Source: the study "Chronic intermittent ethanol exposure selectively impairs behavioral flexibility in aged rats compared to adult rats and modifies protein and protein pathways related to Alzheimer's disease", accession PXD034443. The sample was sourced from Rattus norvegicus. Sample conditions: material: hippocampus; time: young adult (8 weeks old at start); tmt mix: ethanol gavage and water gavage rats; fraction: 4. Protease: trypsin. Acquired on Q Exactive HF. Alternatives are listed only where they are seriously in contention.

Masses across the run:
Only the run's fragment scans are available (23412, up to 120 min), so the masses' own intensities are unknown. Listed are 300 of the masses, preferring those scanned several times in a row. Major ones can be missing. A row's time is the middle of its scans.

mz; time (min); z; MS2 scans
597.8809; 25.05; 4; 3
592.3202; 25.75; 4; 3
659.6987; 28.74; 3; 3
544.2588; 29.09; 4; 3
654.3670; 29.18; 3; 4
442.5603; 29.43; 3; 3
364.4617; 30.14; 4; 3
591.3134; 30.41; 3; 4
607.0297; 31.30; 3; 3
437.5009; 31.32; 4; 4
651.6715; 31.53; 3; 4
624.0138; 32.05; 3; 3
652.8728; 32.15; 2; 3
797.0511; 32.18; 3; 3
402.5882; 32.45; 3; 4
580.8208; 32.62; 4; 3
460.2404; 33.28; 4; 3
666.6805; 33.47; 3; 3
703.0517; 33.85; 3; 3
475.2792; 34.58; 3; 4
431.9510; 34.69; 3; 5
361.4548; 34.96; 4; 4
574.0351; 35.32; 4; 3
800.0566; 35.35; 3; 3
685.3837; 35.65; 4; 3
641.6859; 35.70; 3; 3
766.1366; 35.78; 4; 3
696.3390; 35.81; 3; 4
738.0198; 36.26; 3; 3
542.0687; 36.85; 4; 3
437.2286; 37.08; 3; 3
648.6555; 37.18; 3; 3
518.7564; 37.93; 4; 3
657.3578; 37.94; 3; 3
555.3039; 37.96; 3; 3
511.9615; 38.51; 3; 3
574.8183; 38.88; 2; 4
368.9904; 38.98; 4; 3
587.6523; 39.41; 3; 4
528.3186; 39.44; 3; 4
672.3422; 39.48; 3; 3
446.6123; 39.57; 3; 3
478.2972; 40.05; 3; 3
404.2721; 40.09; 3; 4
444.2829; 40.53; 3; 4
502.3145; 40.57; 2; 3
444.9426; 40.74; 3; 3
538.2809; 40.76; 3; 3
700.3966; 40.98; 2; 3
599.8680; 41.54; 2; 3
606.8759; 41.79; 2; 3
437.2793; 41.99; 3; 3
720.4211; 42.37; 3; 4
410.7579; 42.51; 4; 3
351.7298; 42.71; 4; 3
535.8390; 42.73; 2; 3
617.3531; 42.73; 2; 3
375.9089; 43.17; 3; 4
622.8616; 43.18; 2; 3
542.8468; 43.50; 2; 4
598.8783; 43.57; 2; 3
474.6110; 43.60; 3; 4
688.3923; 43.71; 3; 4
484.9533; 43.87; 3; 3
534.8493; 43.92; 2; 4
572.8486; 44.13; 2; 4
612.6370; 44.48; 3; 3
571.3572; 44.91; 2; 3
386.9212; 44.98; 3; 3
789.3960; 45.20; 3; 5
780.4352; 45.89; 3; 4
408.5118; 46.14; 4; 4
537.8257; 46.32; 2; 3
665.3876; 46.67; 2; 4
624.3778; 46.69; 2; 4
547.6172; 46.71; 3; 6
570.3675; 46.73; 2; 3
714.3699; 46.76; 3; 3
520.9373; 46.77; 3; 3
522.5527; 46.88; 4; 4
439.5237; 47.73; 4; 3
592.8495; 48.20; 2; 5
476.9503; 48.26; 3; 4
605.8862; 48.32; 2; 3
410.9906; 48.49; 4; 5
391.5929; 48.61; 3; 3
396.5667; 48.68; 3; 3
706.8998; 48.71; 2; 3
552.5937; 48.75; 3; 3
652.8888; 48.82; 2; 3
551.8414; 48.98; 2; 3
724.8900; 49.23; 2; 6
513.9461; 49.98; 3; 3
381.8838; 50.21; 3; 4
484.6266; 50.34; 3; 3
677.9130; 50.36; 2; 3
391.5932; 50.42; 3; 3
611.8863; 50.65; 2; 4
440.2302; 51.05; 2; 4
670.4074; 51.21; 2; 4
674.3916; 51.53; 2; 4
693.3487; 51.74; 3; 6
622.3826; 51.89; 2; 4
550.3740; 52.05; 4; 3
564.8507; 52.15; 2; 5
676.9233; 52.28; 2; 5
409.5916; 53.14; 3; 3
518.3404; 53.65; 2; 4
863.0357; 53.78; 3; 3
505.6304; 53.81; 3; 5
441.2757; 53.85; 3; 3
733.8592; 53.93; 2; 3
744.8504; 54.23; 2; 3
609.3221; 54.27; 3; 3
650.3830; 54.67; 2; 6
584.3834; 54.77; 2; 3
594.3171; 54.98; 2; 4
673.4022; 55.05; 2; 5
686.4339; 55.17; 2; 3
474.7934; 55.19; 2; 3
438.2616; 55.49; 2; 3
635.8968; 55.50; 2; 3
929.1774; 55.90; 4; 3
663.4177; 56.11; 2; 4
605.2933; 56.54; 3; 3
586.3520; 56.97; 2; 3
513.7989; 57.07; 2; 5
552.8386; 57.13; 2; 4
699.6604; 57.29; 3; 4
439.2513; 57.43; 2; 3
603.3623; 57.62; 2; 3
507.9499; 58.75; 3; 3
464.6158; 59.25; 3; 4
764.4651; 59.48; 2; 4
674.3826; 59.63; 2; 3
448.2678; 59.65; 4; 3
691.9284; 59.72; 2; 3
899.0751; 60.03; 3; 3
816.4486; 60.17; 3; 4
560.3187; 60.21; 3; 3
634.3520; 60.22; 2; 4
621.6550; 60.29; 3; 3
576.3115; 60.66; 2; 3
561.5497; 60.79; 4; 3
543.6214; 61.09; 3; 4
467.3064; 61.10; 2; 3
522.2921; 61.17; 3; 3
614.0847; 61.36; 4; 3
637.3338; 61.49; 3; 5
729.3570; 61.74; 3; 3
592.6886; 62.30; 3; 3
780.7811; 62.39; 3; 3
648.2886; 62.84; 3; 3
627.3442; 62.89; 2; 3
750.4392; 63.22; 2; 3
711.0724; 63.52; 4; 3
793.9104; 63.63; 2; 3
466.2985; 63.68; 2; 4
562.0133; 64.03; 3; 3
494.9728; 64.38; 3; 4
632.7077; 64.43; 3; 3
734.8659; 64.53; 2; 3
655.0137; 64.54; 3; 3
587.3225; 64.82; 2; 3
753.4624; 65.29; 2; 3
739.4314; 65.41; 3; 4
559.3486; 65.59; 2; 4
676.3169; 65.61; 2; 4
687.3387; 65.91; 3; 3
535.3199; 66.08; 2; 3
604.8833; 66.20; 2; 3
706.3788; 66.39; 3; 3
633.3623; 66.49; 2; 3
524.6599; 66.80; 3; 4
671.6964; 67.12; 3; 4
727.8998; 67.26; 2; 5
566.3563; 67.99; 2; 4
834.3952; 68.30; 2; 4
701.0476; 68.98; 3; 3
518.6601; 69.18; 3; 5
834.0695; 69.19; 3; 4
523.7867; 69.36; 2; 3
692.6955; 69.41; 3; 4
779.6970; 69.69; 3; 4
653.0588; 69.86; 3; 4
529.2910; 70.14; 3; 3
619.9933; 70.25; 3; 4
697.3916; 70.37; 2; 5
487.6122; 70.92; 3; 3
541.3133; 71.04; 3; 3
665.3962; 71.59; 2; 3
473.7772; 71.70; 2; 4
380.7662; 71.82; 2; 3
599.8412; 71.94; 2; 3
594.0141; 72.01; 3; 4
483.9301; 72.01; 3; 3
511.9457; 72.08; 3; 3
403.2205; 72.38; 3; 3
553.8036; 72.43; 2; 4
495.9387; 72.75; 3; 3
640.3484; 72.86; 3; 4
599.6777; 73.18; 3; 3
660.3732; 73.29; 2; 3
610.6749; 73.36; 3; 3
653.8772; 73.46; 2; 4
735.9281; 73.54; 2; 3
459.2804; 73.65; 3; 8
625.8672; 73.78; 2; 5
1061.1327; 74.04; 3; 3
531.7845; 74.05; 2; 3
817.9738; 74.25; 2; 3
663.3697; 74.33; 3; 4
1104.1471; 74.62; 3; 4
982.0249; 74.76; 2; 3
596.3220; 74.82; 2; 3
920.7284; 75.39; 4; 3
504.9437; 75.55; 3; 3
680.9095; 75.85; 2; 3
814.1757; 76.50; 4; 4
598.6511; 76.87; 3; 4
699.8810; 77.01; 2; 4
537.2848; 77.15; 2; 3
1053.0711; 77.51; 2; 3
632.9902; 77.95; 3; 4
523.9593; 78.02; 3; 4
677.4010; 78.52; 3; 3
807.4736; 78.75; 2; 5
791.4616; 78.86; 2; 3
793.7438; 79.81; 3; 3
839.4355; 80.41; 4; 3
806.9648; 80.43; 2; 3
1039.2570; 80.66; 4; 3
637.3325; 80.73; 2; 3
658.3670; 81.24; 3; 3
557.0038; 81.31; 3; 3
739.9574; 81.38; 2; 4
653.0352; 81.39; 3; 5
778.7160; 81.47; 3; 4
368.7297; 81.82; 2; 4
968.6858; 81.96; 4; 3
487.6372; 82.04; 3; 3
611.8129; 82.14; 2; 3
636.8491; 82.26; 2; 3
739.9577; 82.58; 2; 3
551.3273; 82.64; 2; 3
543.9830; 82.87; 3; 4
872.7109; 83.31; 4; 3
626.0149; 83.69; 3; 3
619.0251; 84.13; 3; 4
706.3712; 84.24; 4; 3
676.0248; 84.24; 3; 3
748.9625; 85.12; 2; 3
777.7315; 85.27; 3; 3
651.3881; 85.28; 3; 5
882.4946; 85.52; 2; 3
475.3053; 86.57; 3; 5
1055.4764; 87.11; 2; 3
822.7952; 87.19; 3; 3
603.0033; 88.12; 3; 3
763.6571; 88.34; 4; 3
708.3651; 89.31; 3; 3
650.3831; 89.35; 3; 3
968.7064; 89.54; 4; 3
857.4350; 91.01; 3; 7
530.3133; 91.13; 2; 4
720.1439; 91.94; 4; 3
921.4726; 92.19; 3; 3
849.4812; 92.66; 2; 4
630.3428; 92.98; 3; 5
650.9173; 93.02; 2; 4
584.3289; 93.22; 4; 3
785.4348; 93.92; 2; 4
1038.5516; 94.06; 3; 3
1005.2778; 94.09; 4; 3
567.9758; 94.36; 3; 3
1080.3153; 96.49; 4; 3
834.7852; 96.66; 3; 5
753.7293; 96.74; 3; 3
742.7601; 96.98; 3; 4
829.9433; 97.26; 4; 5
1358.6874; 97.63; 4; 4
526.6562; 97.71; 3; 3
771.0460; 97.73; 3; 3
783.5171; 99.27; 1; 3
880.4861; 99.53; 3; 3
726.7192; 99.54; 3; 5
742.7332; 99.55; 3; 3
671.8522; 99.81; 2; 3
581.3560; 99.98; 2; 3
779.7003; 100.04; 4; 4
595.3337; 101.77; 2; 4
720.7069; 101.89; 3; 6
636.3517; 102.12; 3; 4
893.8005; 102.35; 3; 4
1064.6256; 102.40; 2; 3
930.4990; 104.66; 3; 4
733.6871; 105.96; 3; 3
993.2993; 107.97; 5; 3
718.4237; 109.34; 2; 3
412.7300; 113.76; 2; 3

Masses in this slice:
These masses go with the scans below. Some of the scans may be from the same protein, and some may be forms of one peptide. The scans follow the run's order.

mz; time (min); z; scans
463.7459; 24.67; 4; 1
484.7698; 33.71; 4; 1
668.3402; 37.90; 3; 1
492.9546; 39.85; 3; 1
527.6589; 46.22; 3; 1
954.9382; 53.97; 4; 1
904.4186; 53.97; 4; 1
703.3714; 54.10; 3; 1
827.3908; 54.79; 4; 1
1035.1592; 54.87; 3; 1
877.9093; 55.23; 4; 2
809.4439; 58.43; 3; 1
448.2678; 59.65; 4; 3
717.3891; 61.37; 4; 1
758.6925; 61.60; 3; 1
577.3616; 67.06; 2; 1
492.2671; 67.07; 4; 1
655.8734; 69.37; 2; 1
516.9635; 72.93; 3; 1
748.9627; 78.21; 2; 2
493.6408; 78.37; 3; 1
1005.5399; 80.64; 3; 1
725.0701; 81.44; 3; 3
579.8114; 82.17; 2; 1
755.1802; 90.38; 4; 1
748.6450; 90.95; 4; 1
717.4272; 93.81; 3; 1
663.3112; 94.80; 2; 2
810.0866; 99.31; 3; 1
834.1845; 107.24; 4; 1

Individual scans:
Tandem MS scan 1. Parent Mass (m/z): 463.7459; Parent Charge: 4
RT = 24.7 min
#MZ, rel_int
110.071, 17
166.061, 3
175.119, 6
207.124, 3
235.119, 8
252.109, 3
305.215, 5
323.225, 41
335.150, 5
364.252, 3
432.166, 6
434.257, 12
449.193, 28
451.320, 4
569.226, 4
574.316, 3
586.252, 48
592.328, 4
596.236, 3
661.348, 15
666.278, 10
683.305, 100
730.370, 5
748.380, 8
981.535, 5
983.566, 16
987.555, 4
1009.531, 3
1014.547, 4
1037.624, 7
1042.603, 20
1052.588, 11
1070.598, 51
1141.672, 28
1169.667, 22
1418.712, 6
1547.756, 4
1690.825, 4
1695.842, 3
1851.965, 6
Explained peaks: nothing assigned
Peptide call: unknown

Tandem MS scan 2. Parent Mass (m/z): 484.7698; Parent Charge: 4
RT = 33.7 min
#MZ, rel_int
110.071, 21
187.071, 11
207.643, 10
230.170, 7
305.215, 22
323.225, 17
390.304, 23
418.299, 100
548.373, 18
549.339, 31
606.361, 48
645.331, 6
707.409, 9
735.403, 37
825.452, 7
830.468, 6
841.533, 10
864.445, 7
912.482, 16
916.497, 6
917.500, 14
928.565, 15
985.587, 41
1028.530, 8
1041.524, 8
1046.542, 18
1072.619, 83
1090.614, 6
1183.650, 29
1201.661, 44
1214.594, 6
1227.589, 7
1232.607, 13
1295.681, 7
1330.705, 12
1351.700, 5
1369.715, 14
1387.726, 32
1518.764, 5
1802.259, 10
Explained peaks:
- 418.299: b1
- 1072.619: y7
- 606.361: b3
- 1201.661: y8
- 985.587: y6
- 735.403: b4
- 1387.726: y10
- 549.339: b2
- 1183.650: y8-18
- 390.304: a1
- 305.215: cleaved tag
- 110.071: Imm-H
- 548.373: y2
- 928.565: y5
- 1369.715: y10-18
- 1330.705: y9
- 187.071: internal-GE
- 841.533: y4
- 707.409: a4
- 864.445: b5
- 1518.764: y11
Peptide call: (tmtpro)-IMGEESGSHRPK(tmtpro)
Confidence: 99%
Also possible: nothing close

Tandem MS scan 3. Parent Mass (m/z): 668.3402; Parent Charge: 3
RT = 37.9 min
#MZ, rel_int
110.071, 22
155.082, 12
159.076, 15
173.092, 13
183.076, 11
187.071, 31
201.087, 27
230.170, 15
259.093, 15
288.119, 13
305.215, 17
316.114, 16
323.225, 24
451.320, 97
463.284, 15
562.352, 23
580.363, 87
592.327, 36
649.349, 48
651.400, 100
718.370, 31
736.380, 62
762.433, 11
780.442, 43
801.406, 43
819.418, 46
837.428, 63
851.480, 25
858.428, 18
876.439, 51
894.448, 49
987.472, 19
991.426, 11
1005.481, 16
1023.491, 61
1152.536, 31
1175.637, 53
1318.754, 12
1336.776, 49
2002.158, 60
Explained peaks:
- 651.400: y3
- 451.320: y1
- 580.363: y2
- 837.428: b6
- 736.380: b5
- 1023.491: b8
- 876.439: b7-18
- 894.448: b7
- 649.349: b4
- 819.418: b6-18
- 780.442: y4
- 592.327: b3
- 187.071: internal-EG
- 1152.536: b9
- 718.370: b5-18
- 201.087: internal-EA
- 851.480: y5
- 562.352: y2-18
- 305.215: cleaved tag
- 1005.481: b8-18
- 316.114: internal-GEE
- 463.284: b2
- 159.076: internal-TG
- 259.093: internal-EE
- 288.119: internal-TEG
- 173.092: internal-EA-28
- 762.433: y4-18
- 183.076: internal-EA-18
Peptide call: (tmtpro)-GTEGSTGEEAEAEK(tmtpro)
Confidence: 99%
Also possible: nothing close

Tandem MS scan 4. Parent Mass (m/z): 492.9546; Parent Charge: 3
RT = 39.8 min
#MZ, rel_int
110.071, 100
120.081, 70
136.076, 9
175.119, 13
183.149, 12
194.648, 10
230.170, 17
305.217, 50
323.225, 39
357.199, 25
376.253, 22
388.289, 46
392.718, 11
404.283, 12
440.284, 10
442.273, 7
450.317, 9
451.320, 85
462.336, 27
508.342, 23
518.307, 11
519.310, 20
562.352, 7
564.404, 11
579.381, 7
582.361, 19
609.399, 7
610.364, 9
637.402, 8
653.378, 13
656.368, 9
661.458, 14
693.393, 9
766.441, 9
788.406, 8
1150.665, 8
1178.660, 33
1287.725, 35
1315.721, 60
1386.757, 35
Explained peaks:
- 110.071: Imm-H
- 451.320: y1
- 305.217: cleaved tag
- 519.310: b2
- 661.458: y3
- 404.283: b1
- 564.404: y2
- 656.368: b3
Peptide call: (tmtpro)-VDHC(cam)PIK(tmtpro)
Confidence: 85%
Also possible: nothing close

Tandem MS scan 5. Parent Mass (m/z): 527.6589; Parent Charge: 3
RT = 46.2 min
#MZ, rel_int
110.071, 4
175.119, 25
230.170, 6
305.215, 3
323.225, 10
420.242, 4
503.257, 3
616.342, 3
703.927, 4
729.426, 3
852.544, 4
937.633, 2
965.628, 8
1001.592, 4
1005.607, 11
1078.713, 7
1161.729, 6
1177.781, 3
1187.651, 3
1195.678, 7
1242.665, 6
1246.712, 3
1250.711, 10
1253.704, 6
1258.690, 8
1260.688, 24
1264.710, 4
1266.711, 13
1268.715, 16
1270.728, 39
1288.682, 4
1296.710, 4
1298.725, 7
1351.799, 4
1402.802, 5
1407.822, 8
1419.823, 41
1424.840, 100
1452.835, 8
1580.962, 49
Explained peaks:
- 1580.962: p
- 175.119: y1
- 965.628: b3
- 1078.713: b4
- 1161.729: y7
- 420.242: b1
- 703.927: b7^2+
- 852.544: b2
- 616.342: y5
- 503.257: y4
- 305.215: cleaved tag
- 1177.781: b5
- 729.426: y6
- 937.633: a3
Peptide call: (tmtpro)-DK(tmtpro)IIVNDR
Confidence: 99%
Also possible: nothing close

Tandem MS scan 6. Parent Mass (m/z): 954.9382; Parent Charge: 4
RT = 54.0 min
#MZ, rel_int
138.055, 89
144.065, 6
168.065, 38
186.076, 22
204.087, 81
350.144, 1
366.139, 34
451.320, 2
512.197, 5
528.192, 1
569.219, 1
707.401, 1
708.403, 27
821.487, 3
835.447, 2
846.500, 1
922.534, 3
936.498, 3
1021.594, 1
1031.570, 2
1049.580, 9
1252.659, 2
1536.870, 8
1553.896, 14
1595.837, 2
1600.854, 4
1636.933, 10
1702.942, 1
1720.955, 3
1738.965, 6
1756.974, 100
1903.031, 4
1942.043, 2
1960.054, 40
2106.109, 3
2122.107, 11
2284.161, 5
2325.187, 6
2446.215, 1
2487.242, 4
Explained peaks:
- 1756.974: Y1
- 138.055: ox HexNAc fragment
- 204.087: ox HexNAc
- 1960.054: Y2
- 168.065: ox HexNAc-2H2O
- 366.139: ox HexHexNAc
- 708.403: y3
- 186.076: ox HexNAc-H2O
- 1553.896: Y0
- 2122.107: Y3
- 144.065: ox HexNAc fragment
- 2284.161: Y4
- 512.197: ox HexHexNAcFuc
- 1903.031: Y1+Fuc
- 821.487: y4
- 922.534: y5
- 2106.109: Y2+Fuc
- 451.320: y1
- 846.500: b6
- 528.192: ox Hex2HexNAc
- 1021.594: y6
- 2446.215: Y5
Peptide call: (tmtpro)-GGNVTLPC(cam)K(tmtpro), glycosylated (about 2263 Da of glycan, composition uncertain)
Confidence: 90%
Also possible: nothing close

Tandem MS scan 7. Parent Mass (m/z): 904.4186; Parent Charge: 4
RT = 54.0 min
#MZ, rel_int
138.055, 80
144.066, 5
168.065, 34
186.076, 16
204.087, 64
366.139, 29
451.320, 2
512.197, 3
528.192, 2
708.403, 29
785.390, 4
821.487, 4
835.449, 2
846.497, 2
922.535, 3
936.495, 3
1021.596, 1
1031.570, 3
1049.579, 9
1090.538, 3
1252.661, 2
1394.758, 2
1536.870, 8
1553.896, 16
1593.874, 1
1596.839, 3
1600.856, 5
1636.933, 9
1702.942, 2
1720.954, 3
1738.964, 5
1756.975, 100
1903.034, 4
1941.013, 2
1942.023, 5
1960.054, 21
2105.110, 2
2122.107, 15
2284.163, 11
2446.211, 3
Explained peaks:
- 1756.975: Y1
- 138.055: ox HexNAc fragment
- 204.087: ox HexNAc
- 168.065: ox HexNAc-2H2O
- 708.403: y3
- 366.139: ox HexHexNAc
- 1960.054: Y2
- 1553.896: Y0
- 186.076: ox HexNAc-H2O
- 2122.107: Y3
- 2284.163: Y4
- 144.066: ox HexNAc fragment
- 1903.034: Y1+Fuc
- 821.487: y4
- 512.197: ox HexHexNAcFuc
- 922.535: y5
- 2446.211: Y5
- 451.320: y1
- 528.192: ox Hex2HexNAc
- 846.497: b6
- 1021.596: y6
Peptide call: (tmtpro)-GGNVTLPC(cam)K(tmtpro), glycosylated (about 2061 Da of glycan, composition uncertain)
Confidence: 90%
Also possible: nothing close

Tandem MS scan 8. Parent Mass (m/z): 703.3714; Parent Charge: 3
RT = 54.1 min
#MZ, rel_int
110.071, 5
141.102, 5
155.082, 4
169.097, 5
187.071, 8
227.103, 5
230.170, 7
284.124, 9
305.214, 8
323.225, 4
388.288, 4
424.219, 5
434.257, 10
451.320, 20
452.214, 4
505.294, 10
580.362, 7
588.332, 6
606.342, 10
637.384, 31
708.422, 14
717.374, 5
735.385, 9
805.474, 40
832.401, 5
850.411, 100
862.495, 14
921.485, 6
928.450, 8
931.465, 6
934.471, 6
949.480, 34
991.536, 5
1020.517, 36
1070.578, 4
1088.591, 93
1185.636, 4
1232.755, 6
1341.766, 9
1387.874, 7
Explained peaks:
- 850.411: b5
- 1088.591: y8
- 805.474: y5
- 1020.517: b7
- 949.480: b6
- 637.384: y3
- 451.320: y1
- 708.422: y4
- 862.495: y6
- 606.342: b3
- 505.294: b2
- 434.257: b1
- 284.124: internal-PQ(deam)G
- 735.385: b4
- 187.071: internal-Q(deam)G
- 305.214: cleaved tag
- 580.362: y2
- 931.465: b6-18
- 921.485: a6
- 588.332: b3-18
- 832.401: b5-18
- 991.536: y7
- 227.103: internal-PQ(deam)
- 141.102: internal-AP-28
- 169.097: internal-AP
- 717.374: b4-18
- 452.214: internal-PQ(deam)GPA
- 1070.578: y8-18
- 155.082: internal-GP
Peptide call: (tmtpro)-EATEDVAPQ(deam)GPAGEK(tmtpro)
Confidence: 99%
Also possible: nothing close

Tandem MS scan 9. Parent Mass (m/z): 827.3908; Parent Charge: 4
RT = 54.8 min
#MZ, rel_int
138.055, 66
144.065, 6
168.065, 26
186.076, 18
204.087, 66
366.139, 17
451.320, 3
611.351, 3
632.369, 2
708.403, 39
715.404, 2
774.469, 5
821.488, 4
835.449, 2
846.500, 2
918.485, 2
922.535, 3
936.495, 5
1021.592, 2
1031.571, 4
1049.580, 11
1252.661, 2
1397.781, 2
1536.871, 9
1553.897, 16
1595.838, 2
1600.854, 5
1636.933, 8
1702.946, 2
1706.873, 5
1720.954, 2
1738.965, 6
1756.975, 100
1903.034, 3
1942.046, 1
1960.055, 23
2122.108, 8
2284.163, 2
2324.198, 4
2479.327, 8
Explained peaks:
- 1756.975: Y1
- 204.087: ox HexNAc
- 138.055: ox HexNAc fragment
- 708.403: y3
- 168.065: ox HexNAc-2H2O
- 1960.055: Y2
- 186.076: ox HexNAc-H2O
- 366.139: ox HexHexNAc
- 1553.897: Y0
- 2122.108: Y3
- 144.065: ox HexNAc fragment
- 821.488: y4
- 451.320: y1
- 922.535: y5
- 611.351: y2
- 1903.034: Y1+Fuc
- 846.500: b6
- 2284.163: Y4
- 632.369: b4
- 715.404: b5-18
Peptide call: (tmtpro)-GGNVTLPC(cam)K(tmtpro) carrying about 1753 Da of N-glycan of unsettled composition
Confidence: 90%
Also possible: nothing close

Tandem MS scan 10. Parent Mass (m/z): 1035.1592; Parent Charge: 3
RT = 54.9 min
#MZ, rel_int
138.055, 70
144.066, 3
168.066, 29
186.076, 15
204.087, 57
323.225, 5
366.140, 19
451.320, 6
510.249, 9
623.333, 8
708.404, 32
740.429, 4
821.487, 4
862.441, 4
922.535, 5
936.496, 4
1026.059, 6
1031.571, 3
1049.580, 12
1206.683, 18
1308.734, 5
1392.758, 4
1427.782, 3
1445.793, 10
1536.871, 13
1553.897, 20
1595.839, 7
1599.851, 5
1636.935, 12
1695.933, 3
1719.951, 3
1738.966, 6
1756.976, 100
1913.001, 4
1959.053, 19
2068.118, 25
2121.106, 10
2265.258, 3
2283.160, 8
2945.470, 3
Explained peaks:
- 1756.976: Y1
- 138.055: ox HexNAc fragment
- 204.087: ox HexNAc
- 708.404: y3
- 168.066: ox HexNAc-2H2O
- 1553.897: Y0
- 366.140: ox HexHexNAc
- 186.076: ox HexNAc-H2O
- 451.320: y1
- 922.535: y5
- 821.487: y4
- 144.066: ox HexNAc fragment
Peptide call: (tmtpro)-GGNVTLPC(cam)K(tmtpro) plus an N-glycan near 1550 Da; its composition is open
Confidence: 90%
Also possible: nothing close

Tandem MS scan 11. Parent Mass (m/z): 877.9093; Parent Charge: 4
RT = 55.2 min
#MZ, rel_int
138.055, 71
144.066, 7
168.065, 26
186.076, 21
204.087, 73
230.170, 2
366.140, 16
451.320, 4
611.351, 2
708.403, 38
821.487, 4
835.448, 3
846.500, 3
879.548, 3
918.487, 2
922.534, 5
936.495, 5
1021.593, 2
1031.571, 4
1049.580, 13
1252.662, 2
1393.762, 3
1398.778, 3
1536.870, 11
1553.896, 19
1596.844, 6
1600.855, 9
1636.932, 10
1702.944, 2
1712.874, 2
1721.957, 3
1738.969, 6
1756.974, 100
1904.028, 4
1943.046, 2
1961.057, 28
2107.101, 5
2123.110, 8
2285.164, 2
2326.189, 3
Explained peaks:
- 1756.974: Y1
- 204.087: ox HexNAc
- 138.055: ox HexNAc fragment
- 708.403: y3
- 168.065: ox HexNAc-2H2O
- 186.076: ox HexNAc-H2O
- 1553.896: Y0
- 366.140: ox HexHexNAc
- 144.066: ox HexNAc fragment
- 922.534: y5
- 821.487: y4
- 451.320: y1
- 846.500: b6
- 611.351: y2
- 1021.593: y6
Peptide call: (tmtpro)-GGNVTLPC(cam)K(tmtpro) with an N-glycan of about 1955 Da, composition not settled
Confidence: 90%
Also possible: nothing close

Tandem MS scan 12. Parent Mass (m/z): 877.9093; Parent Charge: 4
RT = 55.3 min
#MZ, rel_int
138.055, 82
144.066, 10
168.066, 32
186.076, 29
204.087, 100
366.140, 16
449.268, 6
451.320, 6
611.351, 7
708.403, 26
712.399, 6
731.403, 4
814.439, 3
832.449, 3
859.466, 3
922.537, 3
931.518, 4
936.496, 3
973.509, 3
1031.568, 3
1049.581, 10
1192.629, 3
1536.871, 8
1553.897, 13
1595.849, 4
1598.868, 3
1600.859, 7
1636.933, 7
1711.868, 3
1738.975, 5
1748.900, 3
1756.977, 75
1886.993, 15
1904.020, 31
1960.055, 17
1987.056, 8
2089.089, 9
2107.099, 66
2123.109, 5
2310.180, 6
Explained peaks:
- 204.087: ox HexNAc
- 138.055: ox HexNAc fragment
- 1756.977: Y1
- 168.066: ox HexNAc-2H2O
- 186.076: ox HexNAc-H2O
- 708.403: y3
- 1960.055: Y2
- 366.140: ox HexHexNAc
- 1553.897: Y0
- 144.066: ox HexNAc fragment
- 611.351: y2
- 451.320: y1
- 922.537: y5
Peptide call: (tmtpro)-GGNVTLPC(cam)K(tmtpro) carrying about 1955 Da of N-glycan of unsettled composition
Confidence: 90%
Also possible: nothing close

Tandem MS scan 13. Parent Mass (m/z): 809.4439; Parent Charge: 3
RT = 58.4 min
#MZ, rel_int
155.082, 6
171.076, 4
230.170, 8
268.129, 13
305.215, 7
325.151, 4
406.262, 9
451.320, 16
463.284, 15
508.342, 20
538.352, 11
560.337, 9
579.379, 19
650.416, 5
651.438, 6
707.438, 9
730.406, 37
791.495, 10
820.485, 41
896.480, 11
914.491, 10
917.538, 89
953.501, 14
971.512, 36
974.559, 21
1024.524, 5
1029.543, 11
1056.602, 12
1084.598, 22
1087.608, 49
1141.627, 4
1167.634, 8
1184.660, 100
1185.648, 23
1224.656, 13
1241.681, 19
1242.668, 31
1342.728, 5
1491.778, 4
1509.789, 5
Explained peaks:
- 1184.660: y10
- 917.538: y7
- 1087.608: y9
- 820.485: y6
- 730.406: b5
- 971.512: b8
- 1242.668: b11
- 1185.648: b10
- 1084.598: b9
- 974.559: y8
- 508.342: y2
- 579.379: y3
- 1241.681: y11
- 451.320: y1
- 463.284: b2
- 953.501: b8-18
- 268.129: internal-GPP(ox)
- 1224.656: b11-18
- 1056.602: a9
- 896.480: b7-18
- 914.491: b7
- 560.337: b3
- 406.262: b1
- 707.438: y5
- 1167.634: b10-18
- 305.215: cleaved tag
- 155.082: internal-GP
- 650.416: y4
- 1342.728: y12
- 1509.789: b14
- 325.151: internal-GPP(ox)G
- 1491.778: b14-18
- 171.076: internal-P(ox)G
Peptide call: (tmtpro)-TGPP(ox)GPSGITGPP(ox)GPP(ox)GAAGK(tmtpro)
Confidence: 70%
Also possible: nothing close

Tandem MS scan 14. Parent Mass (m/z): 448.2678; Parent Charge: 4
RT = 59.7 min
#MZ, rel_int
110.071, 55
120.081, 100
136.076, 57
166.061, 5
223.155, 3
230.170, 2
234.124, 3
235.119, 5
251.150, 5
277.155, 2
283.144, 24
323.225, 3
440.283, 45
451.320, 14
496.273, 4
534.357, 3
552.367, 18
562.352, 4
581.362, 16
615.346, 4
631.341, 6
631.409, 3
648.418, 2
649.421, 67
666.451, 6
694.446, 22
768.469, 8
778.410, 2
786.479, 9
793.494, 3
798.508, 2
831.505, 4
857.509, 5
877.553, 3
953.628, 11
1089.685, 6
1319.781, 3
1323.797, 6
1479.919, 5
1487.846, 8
Explained peaks:
- 120.081: Imm-F
- 649.421: y3
- 136.076: Imm-Y
- 110.071: Imm-H
- 552.367: y2
- 451.320: y1
- 786.479: y4
- 768.469: y4-18
- 235.119: internal-HP
- 251.150: internal-IH
- 615.346: b2
- 631.409: y3-18
- 534.357: y2-18
- 223.155: internal-IH-28
- 277.155: internal-YL
- 778.410: b3
Peptide call: (tmtpro)-FYYLIHPTK(tmtpro)
Confidence: 99%
Also possible: nothing close

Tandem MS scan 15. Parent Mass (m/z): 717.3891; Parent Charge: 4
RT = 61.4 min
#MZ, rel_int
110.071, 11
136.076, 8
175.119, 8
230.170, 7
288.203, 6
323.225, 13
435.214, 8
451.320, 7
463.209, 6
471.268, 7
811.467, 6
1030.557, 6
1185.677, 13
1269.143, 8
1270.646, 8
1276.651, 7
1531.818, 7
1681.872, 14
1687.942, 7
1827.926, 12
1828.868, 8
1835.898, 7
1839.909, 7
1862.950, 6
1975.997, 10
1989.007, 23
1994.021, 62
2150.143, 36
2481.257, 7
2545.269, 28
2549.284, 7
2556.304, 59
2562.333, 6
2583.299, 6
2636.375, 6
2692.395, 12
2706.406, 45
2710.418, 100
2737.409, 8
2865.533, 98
Explained peaks: nothing assigned
Peptide call: no peptide assigned

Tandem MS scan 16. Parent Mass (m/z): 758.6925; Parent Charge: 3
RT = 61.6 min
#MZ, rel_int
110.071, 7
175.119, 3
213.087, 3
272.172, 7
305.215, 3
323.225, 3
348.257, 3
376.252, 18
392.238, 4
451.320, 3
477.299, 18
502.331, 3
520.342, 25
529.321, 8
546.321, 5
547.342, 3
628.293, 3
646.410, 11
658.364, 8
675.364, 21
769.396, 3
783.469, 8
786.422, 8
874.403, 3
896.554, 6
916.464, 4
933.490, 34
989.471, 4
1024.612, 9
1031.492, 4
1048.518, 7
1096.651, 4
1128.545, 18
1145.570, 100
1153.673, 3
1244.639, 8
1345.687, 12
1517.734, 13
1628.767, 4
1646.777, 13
Explained peaks:
- 1145.570: y9
- 933.490: y7
- 376.252: b1
- 1128.545: y9-17
- 477.299: b2
- 1517.734: y13
- 1646.777: y14
- 1345.687: y11
- 1244.639: y10
- 529.321: y4
- 786.422: y6
- 658.364: y5
- 272.172: y2
- 1048.518: y8
- 916.464: y7-17
- 1031.492: y8-17
- 1628.767: y14-18
- 769.396: y6-17
- 348.257: a1
- 213.087: internal-PD
- 305.215: cleaved tag
- 628.293: b3
- 175.119: y1
Peptide call: (tmtpro)-ATC(triox)EGDTVPDFQETRPR
Confidence: 90%
Also possible: nothing close

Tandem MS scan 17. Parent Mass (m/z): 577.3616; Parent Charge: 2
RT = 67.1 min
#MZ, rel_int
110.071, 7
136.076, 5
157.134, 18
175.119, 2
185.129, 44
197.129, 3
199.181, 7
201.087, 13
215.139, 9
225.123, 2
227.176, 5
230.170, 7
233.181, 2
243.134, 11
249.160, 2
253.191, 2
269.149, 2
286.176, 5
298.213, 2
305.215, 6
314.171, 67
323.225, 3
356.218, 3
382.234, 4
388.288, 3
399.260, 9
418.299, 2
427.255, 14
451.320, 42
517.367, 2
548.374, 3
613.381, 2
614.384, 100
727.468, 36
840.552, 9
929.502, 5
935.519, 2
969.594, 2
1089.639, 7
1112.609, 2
Explained peaks:
- 614.384: y2
- 314.171: b3
- 185.129: b2
- 451.320: y1
- 727.468: y3
- 157.134: a2
- 427.255: b4
- 201.087: internal-AE
- 243.134: internal-EL
- 399.260: a4
- 840.552: y4
- 215.139: internal-EL-28
- 199.181: internal-LI-28
- 305.215: cleaved tag
- 227.176: internal-LI
- 136.076: Imm-Y
- 286.176: a3
- 356.218: internal-ELI
- 969.594: y5
- 225.123: internal-EL-18
Peptide call: IAELIYK(tmtpro)
Confidence: 98%
Also possible: nothing close

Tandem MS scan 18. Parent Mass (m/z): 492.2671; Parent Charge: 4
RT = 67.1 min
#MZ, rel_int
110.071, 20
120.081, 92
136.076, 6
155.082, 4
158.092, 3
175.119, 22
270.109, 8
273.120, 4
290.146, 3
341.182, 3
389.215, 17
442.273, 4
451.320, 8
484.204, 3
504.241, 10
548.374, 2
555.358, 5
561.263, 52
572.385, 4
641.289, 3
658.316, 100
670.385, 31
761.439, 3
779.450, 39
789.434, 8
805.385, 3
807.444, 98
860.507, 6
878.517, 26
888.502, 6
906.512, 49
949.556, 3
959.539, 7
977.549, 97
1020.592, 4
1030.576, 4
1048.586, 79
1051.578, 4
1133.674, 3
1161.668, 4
Explained peaks:
- 658.316: y6
- 807.444: b4
- 977.549: b6
- 120.081: Imm-F
- 1048.586: b7
- 561.263: y5
- 906.512: b5
- 779.450: a4
- 670.385: b3
- 878.517: a5
- 175.119: y1
- 110.071: Imm-H
- 389.215: y3
- 504.241: y4
- 270.109: internal-PGD
- 959.539: b6-18
- 888.502: b5-18
- 555.358: b2
- 273.120: y2-17
- 442.273: b1
- 1161.668: b8
- 1030.576: b7-18
- 155.082: internal-PG
- 1020.592: a7
- 484.204: internal-PGDVD
- 641.289: y6-17
- 1133.674: a8
- 805.385: y7
- 290.146: y2
- 949.556: a6
- 158.092: y1-17
Peptide call: (tmtpro)-HLDHVAALFPGDVDR
Confidence: 99%
Also possible: nothing close

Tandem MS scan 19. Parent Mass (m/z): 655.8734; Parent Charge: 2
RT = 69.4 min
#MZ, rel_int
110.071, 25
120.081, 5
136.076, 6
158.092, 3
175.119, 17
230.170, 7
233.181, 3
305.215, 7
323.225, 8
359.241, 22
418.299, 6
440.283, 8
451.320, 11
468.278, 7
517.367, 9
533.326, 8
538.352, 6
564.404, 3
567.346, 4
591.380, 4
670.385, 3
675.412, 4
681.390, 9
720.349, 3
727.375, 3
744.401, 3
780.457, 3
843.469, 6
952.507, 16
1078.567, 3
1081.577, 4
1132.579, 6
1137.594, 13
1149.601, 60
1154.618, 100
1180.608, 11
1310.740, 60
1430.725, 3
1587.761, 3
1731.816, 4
Explained peaks:
- 1310.740: p
- 359.241: y3
- 175.119: y1
- 952.507: b6
- 681.390: b3
- 440.283: a1
- 305.215: cleaved tag
- 468.278: b1
- 136.076: Imm-Y
- 843.469: y8
- 567.346: b2
- 744.401: y7
- 727.375: y7-17
- 158.092: y1-17
- 780.457: b4
Peptide call: (tmtpro)-YVNVGDLAR
Confidence: 99%
Also possible: nothing close

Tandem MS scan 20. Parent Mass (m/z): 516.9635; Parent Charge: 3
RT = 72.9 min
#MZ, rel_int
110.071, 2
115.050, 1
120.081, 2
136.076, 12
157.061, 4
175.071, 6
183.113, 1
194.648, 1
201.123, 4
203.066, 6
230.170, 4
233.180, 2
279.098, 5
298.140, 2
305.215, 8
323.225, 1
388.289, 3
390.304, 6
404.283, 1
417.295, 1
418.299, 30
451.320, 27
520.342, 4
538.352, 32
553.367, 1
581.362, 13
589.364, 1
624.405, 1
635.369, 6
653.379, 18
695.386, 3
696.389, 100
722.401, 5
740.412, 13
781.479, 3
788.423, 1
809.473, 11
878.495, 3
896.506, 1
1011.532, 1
Explained peaks:
- 696.389: b3
- 538.352: y2
- 418.299: b1
- 451.320: y1
- 653.379: y3
- 581.362: b2
- 740.412: y4
- 136.076: Imm-Y
- 809.473: b4
- 305.215: cleaved tag
- 390.304: a1
- 635.369: y3-18
- 175.071: internal-SD-28
- 203.066: internal-SD
- 279.098: internal-YD
- 722.401: y4-18
- 201.123: internal-LS
- 520.342: y2-18
- 781.479: a4
- 878.495: b5-18
- 1011.532: b6
- 183.113: internal-LS-18
- 553.367: a2
- 896.506: b5
Peptide call: (tmtpro)-IYDLSDSK(tmtpro)
Confidence: 99%
Also possible: nothing close

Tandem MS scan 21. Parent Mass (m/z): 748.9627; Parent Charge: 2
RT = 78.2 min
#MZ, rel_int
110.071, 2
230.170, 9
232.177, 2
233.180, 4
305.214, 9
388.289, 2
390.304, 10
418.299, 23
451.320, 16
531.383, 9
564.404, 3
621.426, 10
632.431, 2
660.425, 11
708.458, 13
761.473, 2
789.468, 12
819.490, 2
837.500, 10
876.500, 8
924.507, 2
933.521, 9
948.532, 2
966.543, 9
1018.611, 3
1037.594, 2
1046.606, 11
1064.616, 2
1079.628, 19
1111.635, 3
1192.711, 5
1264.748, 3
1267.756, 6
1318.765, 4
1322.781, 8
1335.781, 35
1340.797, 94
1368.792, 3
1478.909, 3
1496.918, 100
Explained peaks:
- 1496.918: p
- 418.299: b1
- 1079.628: y7
- 451.320: y1
- 708.458: y4
- 789.468: b4
- 1046.606: b7
- 660.425: b3
- 837.500: y5
- 390.304: a1
- 621.426: y3
- 966.543: y6
- 305.214: cleaved tag
- 531.383: b2
- 933.521: b6
- 876.500: b5
- 1018.611: a7
- 564.404: y2
- 761.473: a4
- 819.490: y5-18
- 948.532: y6-18
- 632.431: a3
Peptide call: (tmtpro)-ILEESGLK(tmtpro)
Confidence: 99%
Also possible: nothing close

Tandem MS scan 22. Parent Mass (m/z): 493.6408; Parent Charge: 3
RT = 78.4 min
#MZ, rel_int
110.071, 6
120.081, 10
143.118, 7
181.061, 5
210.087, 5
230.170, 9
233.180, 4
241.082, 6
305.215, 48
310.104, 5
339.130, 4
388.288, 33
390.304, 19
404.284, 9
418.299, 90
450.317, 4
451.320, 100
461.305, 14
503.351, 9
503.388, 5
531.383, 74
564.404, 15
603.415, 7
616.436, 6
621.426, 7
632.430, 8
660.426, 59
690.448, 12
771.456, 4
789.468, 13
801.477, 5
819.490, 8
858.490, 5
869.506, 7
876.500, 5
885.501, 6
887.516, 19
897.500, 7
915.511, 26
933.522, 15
Relative to scan 21, the neutral mass is about 18.01 Da lighter. The peaks in common include that scan's b1, b2, b3, b4, y1, y2 and y3. Shifted by that mass: that scan's b5 to 858.490, b6 to 915.511, y4 to 690.448, y5 to 819.490.
Explained peaks:
- 451.320: y1
- 418.299: b1
- 531.383: b2
- 660.426: b3
- 305.215: cleaved tag
- 915.511: b6
- 390.304: a1
- 887.516: a6
- 564.404: y2
- 789.468: b4
- 690.448: y4
- 632.430: a3
- 819.490: y5
- 603.415: y3-18
- 621.426: y3
- 897.500: b6-18
- 503.388: a2
- 858.490: b5
- 801.477: y5-18
- 771.456: b4-18
Peptide call: (tmtpro)-ILEES(-h2o)GLK(tmtpro)
Confidence: 85%
Also possible: nothing close

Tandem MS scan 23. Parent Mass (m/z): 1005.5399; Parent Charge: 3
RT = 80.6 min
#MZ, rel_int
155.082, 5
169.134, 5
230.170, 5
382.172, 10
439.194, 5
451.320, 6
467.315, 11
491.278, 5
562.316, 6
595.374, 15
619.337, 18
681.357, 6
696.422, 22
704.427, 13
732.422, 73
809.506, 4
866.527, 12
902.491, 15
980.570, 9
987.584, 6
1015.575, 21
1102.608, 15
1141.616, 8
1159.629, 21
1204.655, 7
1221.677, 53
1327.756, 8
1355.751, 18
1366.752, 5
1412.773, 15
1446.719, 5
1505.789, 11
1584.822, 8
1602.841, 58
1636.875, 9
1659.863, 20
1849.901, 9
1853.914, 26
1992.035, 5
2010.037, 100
Explained peaks: nothing assigned
Peptide call: not identified

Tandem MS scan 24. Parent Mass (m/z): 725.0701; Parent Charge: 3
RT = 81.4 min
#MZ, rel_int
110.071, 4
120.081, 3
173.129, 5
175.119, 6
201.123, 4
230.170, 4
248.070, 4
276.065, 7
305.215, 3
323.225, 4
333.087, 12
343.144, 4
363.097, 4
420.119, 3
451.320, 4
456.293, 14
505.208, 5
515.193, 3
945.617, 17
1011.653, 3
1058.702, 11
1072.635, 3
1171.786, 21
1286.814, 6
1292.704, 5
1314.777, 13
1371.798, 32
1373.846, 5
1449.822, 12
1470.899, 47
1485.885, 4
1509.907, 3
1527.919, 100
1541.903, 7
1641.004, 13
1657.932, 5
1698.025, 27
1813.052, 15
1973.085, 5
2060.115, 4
Explained peaks:
- 1527.919: y12
- 1470.899: y11
- 1698.025: y14
- 1171.786: y8
- 945.617: y6
- 1813.052: y15
- 456.293: y4
- 1641.004: y13
- 333.087: internal-C(cam)DG
- 1058.702: y7
- 276.065: internal-C(cam)D
- 175.119: y1
- 1286.814: y9
- 173.129: a2
- 1973.085: y16
- 1373.846: y10
- 343.144: b3-18
- 2060.115: y17
- 201.123: b2
- 248.070: internal-SC(cam)
- 363.097: internal-SC(cam)D
- 420.119: internal-SC(cam)DG
- 305.215: cleaved tag
- 515.193: b5-18
- 1509.907: y12-18
Peptide call: LSC(cam)DGLGPSDLLGK(tmtpro)PLAR
Confidence: 99%
Also possible: nothing close

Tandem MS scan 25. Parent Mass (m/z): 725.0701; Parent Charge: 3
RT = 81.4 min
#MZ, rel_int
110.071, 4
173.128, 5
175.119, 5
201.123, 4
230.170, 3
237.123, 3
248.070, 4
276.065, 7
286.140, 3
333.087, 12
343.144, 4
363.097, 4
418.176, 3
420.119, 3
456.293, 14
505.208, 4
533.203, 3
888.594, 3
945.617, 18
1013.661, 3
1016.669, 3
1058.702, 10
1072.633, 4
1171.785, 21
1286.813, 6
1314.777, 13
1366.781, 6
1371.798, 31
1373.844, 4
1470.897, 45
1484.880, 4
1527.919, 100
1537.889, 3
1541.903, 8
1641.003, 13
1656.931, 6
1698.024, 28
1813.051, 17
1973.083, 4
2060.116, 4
The same precursor as scan 24 and at about the same time. Shared peaks include scan 24's y10, y11, y12, y13, y14, y15, y16 and y17.
Explained peaks:
- 1527.919: y12
- 1470.897: y11
- 1698.024: y14
- 1171.785: y8
- 945.617: y6
- 1813.051: y15
- 456.293: y4
- 1641.003: y13
- 333.087: internal-C(cam)DG
- 1058.702: y7
- 276.065: internal-C(cam)D
- 1286.813: y9
- 173.128: a2
- 175.119: y1
- 505.208: a5
- 1973.083: y16
- 248.070: internal-SC(cam)
- 343.144: b3-18
- 2060.116: y17
- 201.123: b2
- 1373.844: y10
- 363.097: internal-SC(cam)D
- 420.119: internal-SC(cam)DG
- 286.140: internal-DGL
- 533.203: b5
- 888.594: y5
Peptide call: LSC(cam)DGLGPSDLLGK(tmtpro)PLAR
Confidence: 99%
Also possible: nothing close

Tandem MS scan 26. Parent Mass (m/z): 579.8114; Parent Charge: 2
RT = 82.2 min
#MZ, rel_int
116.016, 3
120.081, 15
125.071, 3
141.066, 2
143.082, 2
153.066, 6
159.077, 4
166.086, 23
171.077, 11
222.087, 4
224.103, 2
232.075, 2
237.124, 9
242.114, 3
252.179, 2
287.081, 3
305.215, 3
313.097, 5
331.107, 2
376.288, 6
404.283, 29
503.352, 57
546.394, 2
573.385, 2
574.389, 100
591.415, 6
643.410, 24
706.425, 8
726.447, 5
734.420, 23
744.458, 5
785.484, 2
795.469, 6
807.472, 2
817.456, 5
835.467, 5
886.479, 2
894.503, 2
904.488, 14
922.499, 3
Explained peaks:
- 574.389: b3
- 503.352: b2
- 404.283: b1
- 734.420: b4
- 166.086: y1
- 120.081: Imm-F
- 904.488: b6-18
- 237.124: y2
- 706.425: a4
- 376.288: a1
- 817.456: b5-18
- 835.467: b5
- 159.077: internal-SA
- 922.499: b6
- 305.215: cleaved tag
- 546.394: a3
- 232.075: internal-AC(cam)
- 141.066: internal-SA-18
- 807.472: a5
- 894.503: a6
Peptide call: (tmtpro)-VVAC(cam)TSAF
Confidence: 99%
Also possible: nothing close

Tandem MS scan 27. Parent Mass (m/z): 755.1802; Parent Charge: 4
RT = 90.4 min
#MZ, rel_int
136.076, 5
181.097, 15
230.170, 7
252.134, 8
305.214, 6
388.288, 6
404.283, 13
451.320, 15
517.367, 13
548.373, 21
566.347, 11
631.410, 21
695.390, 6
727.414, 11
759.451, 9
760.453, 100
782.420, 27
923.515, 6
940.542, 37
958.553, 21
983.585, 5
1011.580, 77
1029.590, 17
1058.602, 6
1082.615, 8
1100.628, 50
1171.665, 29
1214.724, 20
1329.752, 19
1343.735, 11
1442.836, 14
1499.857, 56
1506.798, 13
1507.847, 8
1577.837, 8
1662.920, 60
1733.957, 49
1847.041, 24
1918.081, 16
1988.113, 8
Explained peaks:
- 760.453: b4
- 1011.580: b7-18
- 1662.920: y9
- 1499.857: y8
- 1100.628: b8
- 1733.957: y10
- 940.542: b6-18
- 1171.665: b9
- 782.420: y4
- 1847.041: y11
- 631.410: b3
- 958.553: b6
- 1214.724: y5
- 1329.752: y6
- 1029.590: b7
- 1918.081: y12
- 451.320: y1
- 1442.836: y7
- 517.367: b2
- 404.283: b1
- 566.347: y2
- 1082.615: b8-18
- 305.214: cleaved tag
- 695.390: y3
- 136.076: Imm-Y
Peptide call: (tmtpro)-VINEPTAAALAYGLDK(tmtpro)SEDK(tmtpro)
Confidence: 99%
Also possible: nothing close

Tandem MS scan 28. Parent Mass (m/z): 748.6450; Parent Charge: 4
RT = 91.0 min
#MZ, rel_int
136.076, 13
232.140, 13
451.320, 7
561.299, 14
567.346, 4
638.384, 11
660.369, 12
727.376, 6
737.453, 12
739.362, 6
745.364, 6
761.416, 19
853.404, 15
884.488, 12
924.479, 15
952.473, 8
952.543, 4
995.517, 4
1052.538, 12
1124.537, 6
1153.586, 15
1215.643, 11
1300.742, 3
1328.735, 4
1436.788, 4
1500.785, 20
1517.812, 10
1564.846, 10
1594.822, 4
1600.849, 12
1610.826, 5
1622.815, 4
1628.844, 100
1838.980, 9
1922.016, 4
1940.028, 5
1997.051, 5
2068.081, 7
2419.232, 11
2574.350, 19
Explained peaks:
- 1628.844: b12
- 1500.785: b11
- 761.416: y7
- 1153.586: y11
- 924.479: y8
- 561.299: y5
- 136.076: Imm-Y
- 232.140: y2
- 1600.849: a12
- 737.453: b4
- 660.369: y6
- 1052.538: y10
- 884.488: b5
- 638.384: b3
- 1215.643: b8
- 1564.846: b12-64
- 1838.980: b14
- 2068.081: b17
- 1940.028: b15
- 1997.051: b16
- 1610.826: b12-18
- 1328.735: b9
- 567.346: b2
- 1922.016: b15-18
- 995.517: y9
- 1436.788: b11-64
- 1300.742: a9
Peptide call: (tmtpro)-YVAVM(ox)PPHIGDQPLTGAYTVTLDGR
Confidence: 99%
Also possible: nothing close

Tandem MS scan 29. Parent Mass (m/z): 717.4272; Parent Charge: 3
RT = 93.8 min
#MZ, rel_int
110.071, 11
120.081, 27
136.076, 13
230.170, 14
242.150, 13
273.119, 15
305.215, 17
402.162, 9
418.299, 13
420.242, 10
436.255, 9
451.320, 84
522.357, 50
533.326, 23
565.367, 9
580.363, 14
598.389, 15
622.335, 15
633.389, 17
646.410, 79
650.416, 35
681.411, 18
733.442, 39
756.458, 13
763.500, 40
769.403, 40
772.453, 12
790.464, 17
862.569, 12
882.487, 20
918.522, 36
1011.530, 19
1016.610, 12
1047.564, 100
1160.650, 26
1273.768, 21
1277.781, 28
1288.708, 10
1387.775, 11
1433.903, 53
Explained peaks:
- 1047.564: b7
- 451.320: y1
- 646.410: b3
- 522.357: y2
- 763.500: y4
- 733.442: b4
- 918.522: b6
- 650.416: y3
- 1160.650: b8
- 533.326: b2
- 790.464: b5
- 305.215: cleaved tag
- 633.389: y3-17
- 273.119: internal-SGQ
- 242.150: internal-LQ
- 772.453: b5-18
- 862.569: y5
- 1387.775: b10
- 1288.708: b9
- 420.242: b1
- 402.162: internal-SGQE
Peptide call: (tmtpro)-DIISGQELQVLQAK(tmtpro)
Confidence: 99%
Also possible: nothing close
Likely interfering peptide: (tmtpro)-MWFLEESNETEK(tmtpro), charge 3, m/z 717.70; its peaks: y2 580.363, b2 622.335, y3 681.411, b3 769.403, b4 882.487, b5 1011.530

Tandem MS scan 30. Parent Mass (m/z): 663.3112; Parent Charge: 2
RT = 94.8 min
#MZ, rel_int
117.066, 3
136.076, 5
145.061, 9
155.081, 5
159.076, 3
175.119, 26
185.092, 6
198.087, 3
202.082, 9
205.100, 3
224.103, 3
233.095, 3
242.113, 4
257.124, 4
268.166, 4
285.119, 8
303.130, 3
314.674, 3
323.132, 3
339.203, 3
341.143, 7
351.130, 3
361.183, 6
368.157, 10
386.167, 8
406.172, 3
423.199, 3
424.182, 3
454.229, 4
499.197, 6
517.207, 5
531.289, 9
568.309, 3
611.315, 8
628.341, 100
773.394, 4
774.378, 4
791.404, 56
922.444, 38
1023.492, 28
Explained peaks: nothing assigned
Peptide call: no confident match

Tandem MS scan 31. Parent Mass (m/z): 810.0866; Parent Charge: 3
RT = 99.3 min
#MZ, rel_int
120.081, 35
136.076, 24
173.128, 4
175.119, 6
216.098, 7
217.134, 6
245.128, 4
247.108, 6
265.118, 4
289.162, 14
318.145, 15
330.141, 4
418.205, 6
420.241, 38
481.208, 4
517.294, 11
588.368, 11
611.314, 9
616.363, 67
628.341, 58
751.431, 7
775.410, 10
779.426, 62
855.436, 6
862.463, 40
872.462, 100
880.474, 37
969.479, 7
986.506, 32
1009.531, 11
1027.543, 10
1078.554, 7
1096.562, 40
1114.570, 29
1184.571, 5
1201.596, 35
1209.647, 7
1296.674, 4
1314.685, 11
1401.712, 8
Explained peaks:
- 872.462: y7
- 616.363: b3
- 779.426: b4
- 628.341: y5
- 862.463: b5-18
- 1096.562: b7-18
- 420.241: b1
- 880.474: b5
- 1201.596: y10
- 120.081: Imm-F
- 986.506: y8
- 1114.570: b7
- 136.076: Imm-Y
- 289.162: y2
- 517.294: b2
- 1314.685: b9
- 1009.531: b6-18
- 588.368: a3
- 775.410: y6
- 1027.543: b6
- 611.314: y5-17
- 1401.712: y12
- 751.431: a4
- 1209.647: b8-18
- 969.479: y8-17
- 216.098: internal-SQ
- 418.205: y3
- 217.134: internal-PF-28
- 175.119: y1
- 247.108: internal-YT-18
- 855.436: y7-17
- 1184.571: y10-17
- 245.128: internal-PF
- 1296.674: b9-18
- 330.141: internal-SQN
- 265.118: internal-YT
Peptide call: (tmtpro)-DPVYTFSISQNPFPIENR
Confidence: 99%
Also possible: nothing close

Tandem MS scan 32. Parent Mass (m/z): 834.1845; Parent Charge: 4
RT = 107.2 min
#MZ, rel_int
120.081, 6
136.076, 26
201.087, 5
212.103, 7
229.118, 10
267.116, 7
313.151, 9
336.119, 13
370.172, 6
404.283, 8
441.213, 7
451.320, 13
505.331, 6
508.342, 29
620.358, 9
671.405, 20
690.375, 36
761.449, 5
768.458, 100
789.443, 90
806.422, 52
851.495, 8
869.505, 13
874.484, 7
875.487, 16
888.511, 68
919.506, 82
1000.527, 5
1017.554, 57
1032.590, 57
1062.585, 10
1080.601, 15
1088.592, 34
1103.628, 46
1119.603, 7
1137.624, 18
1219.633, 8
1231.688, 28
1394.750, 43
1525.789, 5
Explained peaks:
- 768.458: y4
- 919.506: b6
- 1032.590: b7
- 806.422: b5
- 1103.628: b8
- 1394.750: b10
- 690.375: y10^2+
- 508.342: y2
- 1231.688: b9
- 136.076: Imm-Y
- 671.405: y3
- 1137.624: y8
- 1080.601: y7
- 451.320: y1
- 869.505: y5
- 1062.585: y7-18
- 313.151: internal-PNT
- 620.358: b3
- 404.283: b1
- 851.495: y5-18
- 212.103: internal-PN
- 1119.603: y8-18
- 370.172: internal-GPNT
- 505.331: b2
- 201.087: internal-AE
- 1525.789: b11
Peptide call: (tmtpro)-VTN(deam)GELLAQYMAEAASELGPNTPYGK(tmtpro)
Confidence: 98%
Also possible: nothing close

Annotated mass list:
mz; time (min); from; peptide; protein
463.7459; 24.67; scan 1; unknown; -
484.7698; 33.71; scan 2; (tmtpro)-IMGEESGSHRPK(tmtpro); Tex2
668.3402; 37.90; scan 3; (tmtpro)-GTEGSTGEEAEAEK(tmtpro); Amph
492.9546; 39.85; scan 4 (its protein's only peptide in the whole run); (tmtpro)-VDHC(cam)PIK(tmtpro); Fkbp2 (rests on one peptide)
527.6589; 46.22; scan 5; (tmtpro)-DK(tmtpro)IIVNDR; Rtcb
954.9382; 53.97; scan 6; (tmtpro)-GGNVTLPC(cam)K(tmtpro) with an N-glycan of about 2263 Da, composition not settled; Hapln1
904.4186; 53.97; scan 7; (tmtpro)-GGNVTLPC(cam)K(tmtpro) with an N-glycan of about 2061 Da, composition not settled; Hapln1
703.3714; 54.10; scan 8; (tmtpro)-EATEDVAPQ(deam)GPAGEK(tmtpro); Amph
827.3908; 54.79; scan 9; (tmtpro)-GGNVTLPC(cam)K(tmtpro) plus an N-glycan near 1753 Da; its composition is open; Hapln1
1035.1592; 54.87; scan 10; (tmtpro)-GGNVTLPC(cam)K(tmtpro) with an N-glycan of about 1550 Da, composition not settled; Hapln1
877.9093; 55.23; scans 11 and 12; (tmtpro)-GGNVTLPC(cam)K(tmtpro) with an N-glycan of about 1955 Da, composition not settled; Hapln1
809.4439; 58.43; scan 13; (tmtpro)-TGPP(ox)GPSGITGPP(ox)GPP(ox)GAAGK(tmtpro) (uncertain); Col1a2, if the peptide is right
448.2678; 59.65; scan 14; (tmtpro)-FYYLIHPTK(tmtpro); Hapln1
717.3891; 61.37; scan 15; unknown; -
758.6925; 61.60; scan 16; (tmtpro)-ATC(triox)EGDTVPDFQETRPR; Sh3glb2
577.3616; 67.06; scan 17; IAELIYK(tmtpro); Pde2a
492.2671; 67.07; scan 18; (tmtpro)-HLDHVAALFPGDVDR; Pygb
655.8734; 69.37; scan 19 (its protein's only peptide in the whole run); (tmtpro)-YVNVGDLAR; Ak6 (rests on one peptide)
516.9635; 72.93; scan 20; (tmtpro)-IYDLSDSK(tmtpro); Tex2
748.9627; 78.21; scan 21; (tmtpro)-ILEESGLK(tmtpro); Blvrb
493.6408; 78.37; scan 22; (tmtpro)-ILEES(-h2o)GLK(tmtpro); Blvrb
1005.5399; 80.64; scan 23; unknown; -
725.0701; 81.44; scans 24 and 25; LSC(cam)DGLGPSDLLGK(tmtpro)PLAR; Pde2a
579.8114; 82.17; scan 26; (tmtpro)-VVAC(cam)TSAF; Blvrb
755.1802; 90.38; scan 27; (tmtpro)-VINEPTAAALAYGLDK(tmtpro)SEDK(tmtpro); Hspa9
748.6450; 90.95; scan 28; (tmtpro)-YVAVM(ox)PPHIGDQPLTGAYTVTLDGR; Blvrb
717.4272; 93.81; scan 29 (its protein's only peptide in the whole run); (tmtpro)-DIISGQELQVLQAK(tmtpro); Vars2 (rests on one peptide)
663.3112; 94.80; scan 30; unknown; -
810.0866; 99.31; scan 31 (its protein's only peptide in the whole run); (tmtpro)-DPVYTFSISQNPFPIENR; Nploc4 (rests on one peptide)
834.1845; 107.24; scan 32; (tmtpro)-VTN(deam)GELLAQYMAEAASELGPNTPYGK(tmtpro); Sh3glb2

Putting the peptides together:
- Scans 2 and 20: 2 peptides of Testis expressed 2 (Tex2, G3V9L1). These scans cover residues 308-319 and 602-609 of its 1122 residues.
- Scans 3 and 8: 2 peptides of Amphiphysin (Amph, O08838). These scans cover residues 473-486 and 557-571 of its 683 residues.
- Scans 6, 7, 9, 10, 11, 12 and 14: 2 peptides of Hyaluronan and proteoglycan link protein 1 (Hapln1, P03994). These scans cover residues 54-62 and 261-269 of its 354 residues.
- Scans 16 and 32: 2 peptides of Endophilin-B2 (Sh3glb2, Q5PPJ9). These scans cover residues 88-113 and 186-202 of its 404 residues.
- Scans 17, 24 and 25: 2 peptides of cGMP-dependent 3',5'-cyclic phosphodiesterase (Pde2a, Q01062). These scans cover residues 108-125 and 810-816 of its 928 residues.
- Scans 21, 22, 26 and 28: 3 peptides of Flavin reductase (NADPH) (Blvrb, A0A8I5ZUN1). These scans cover residues 106-113 and 138-170 of its 216 residues.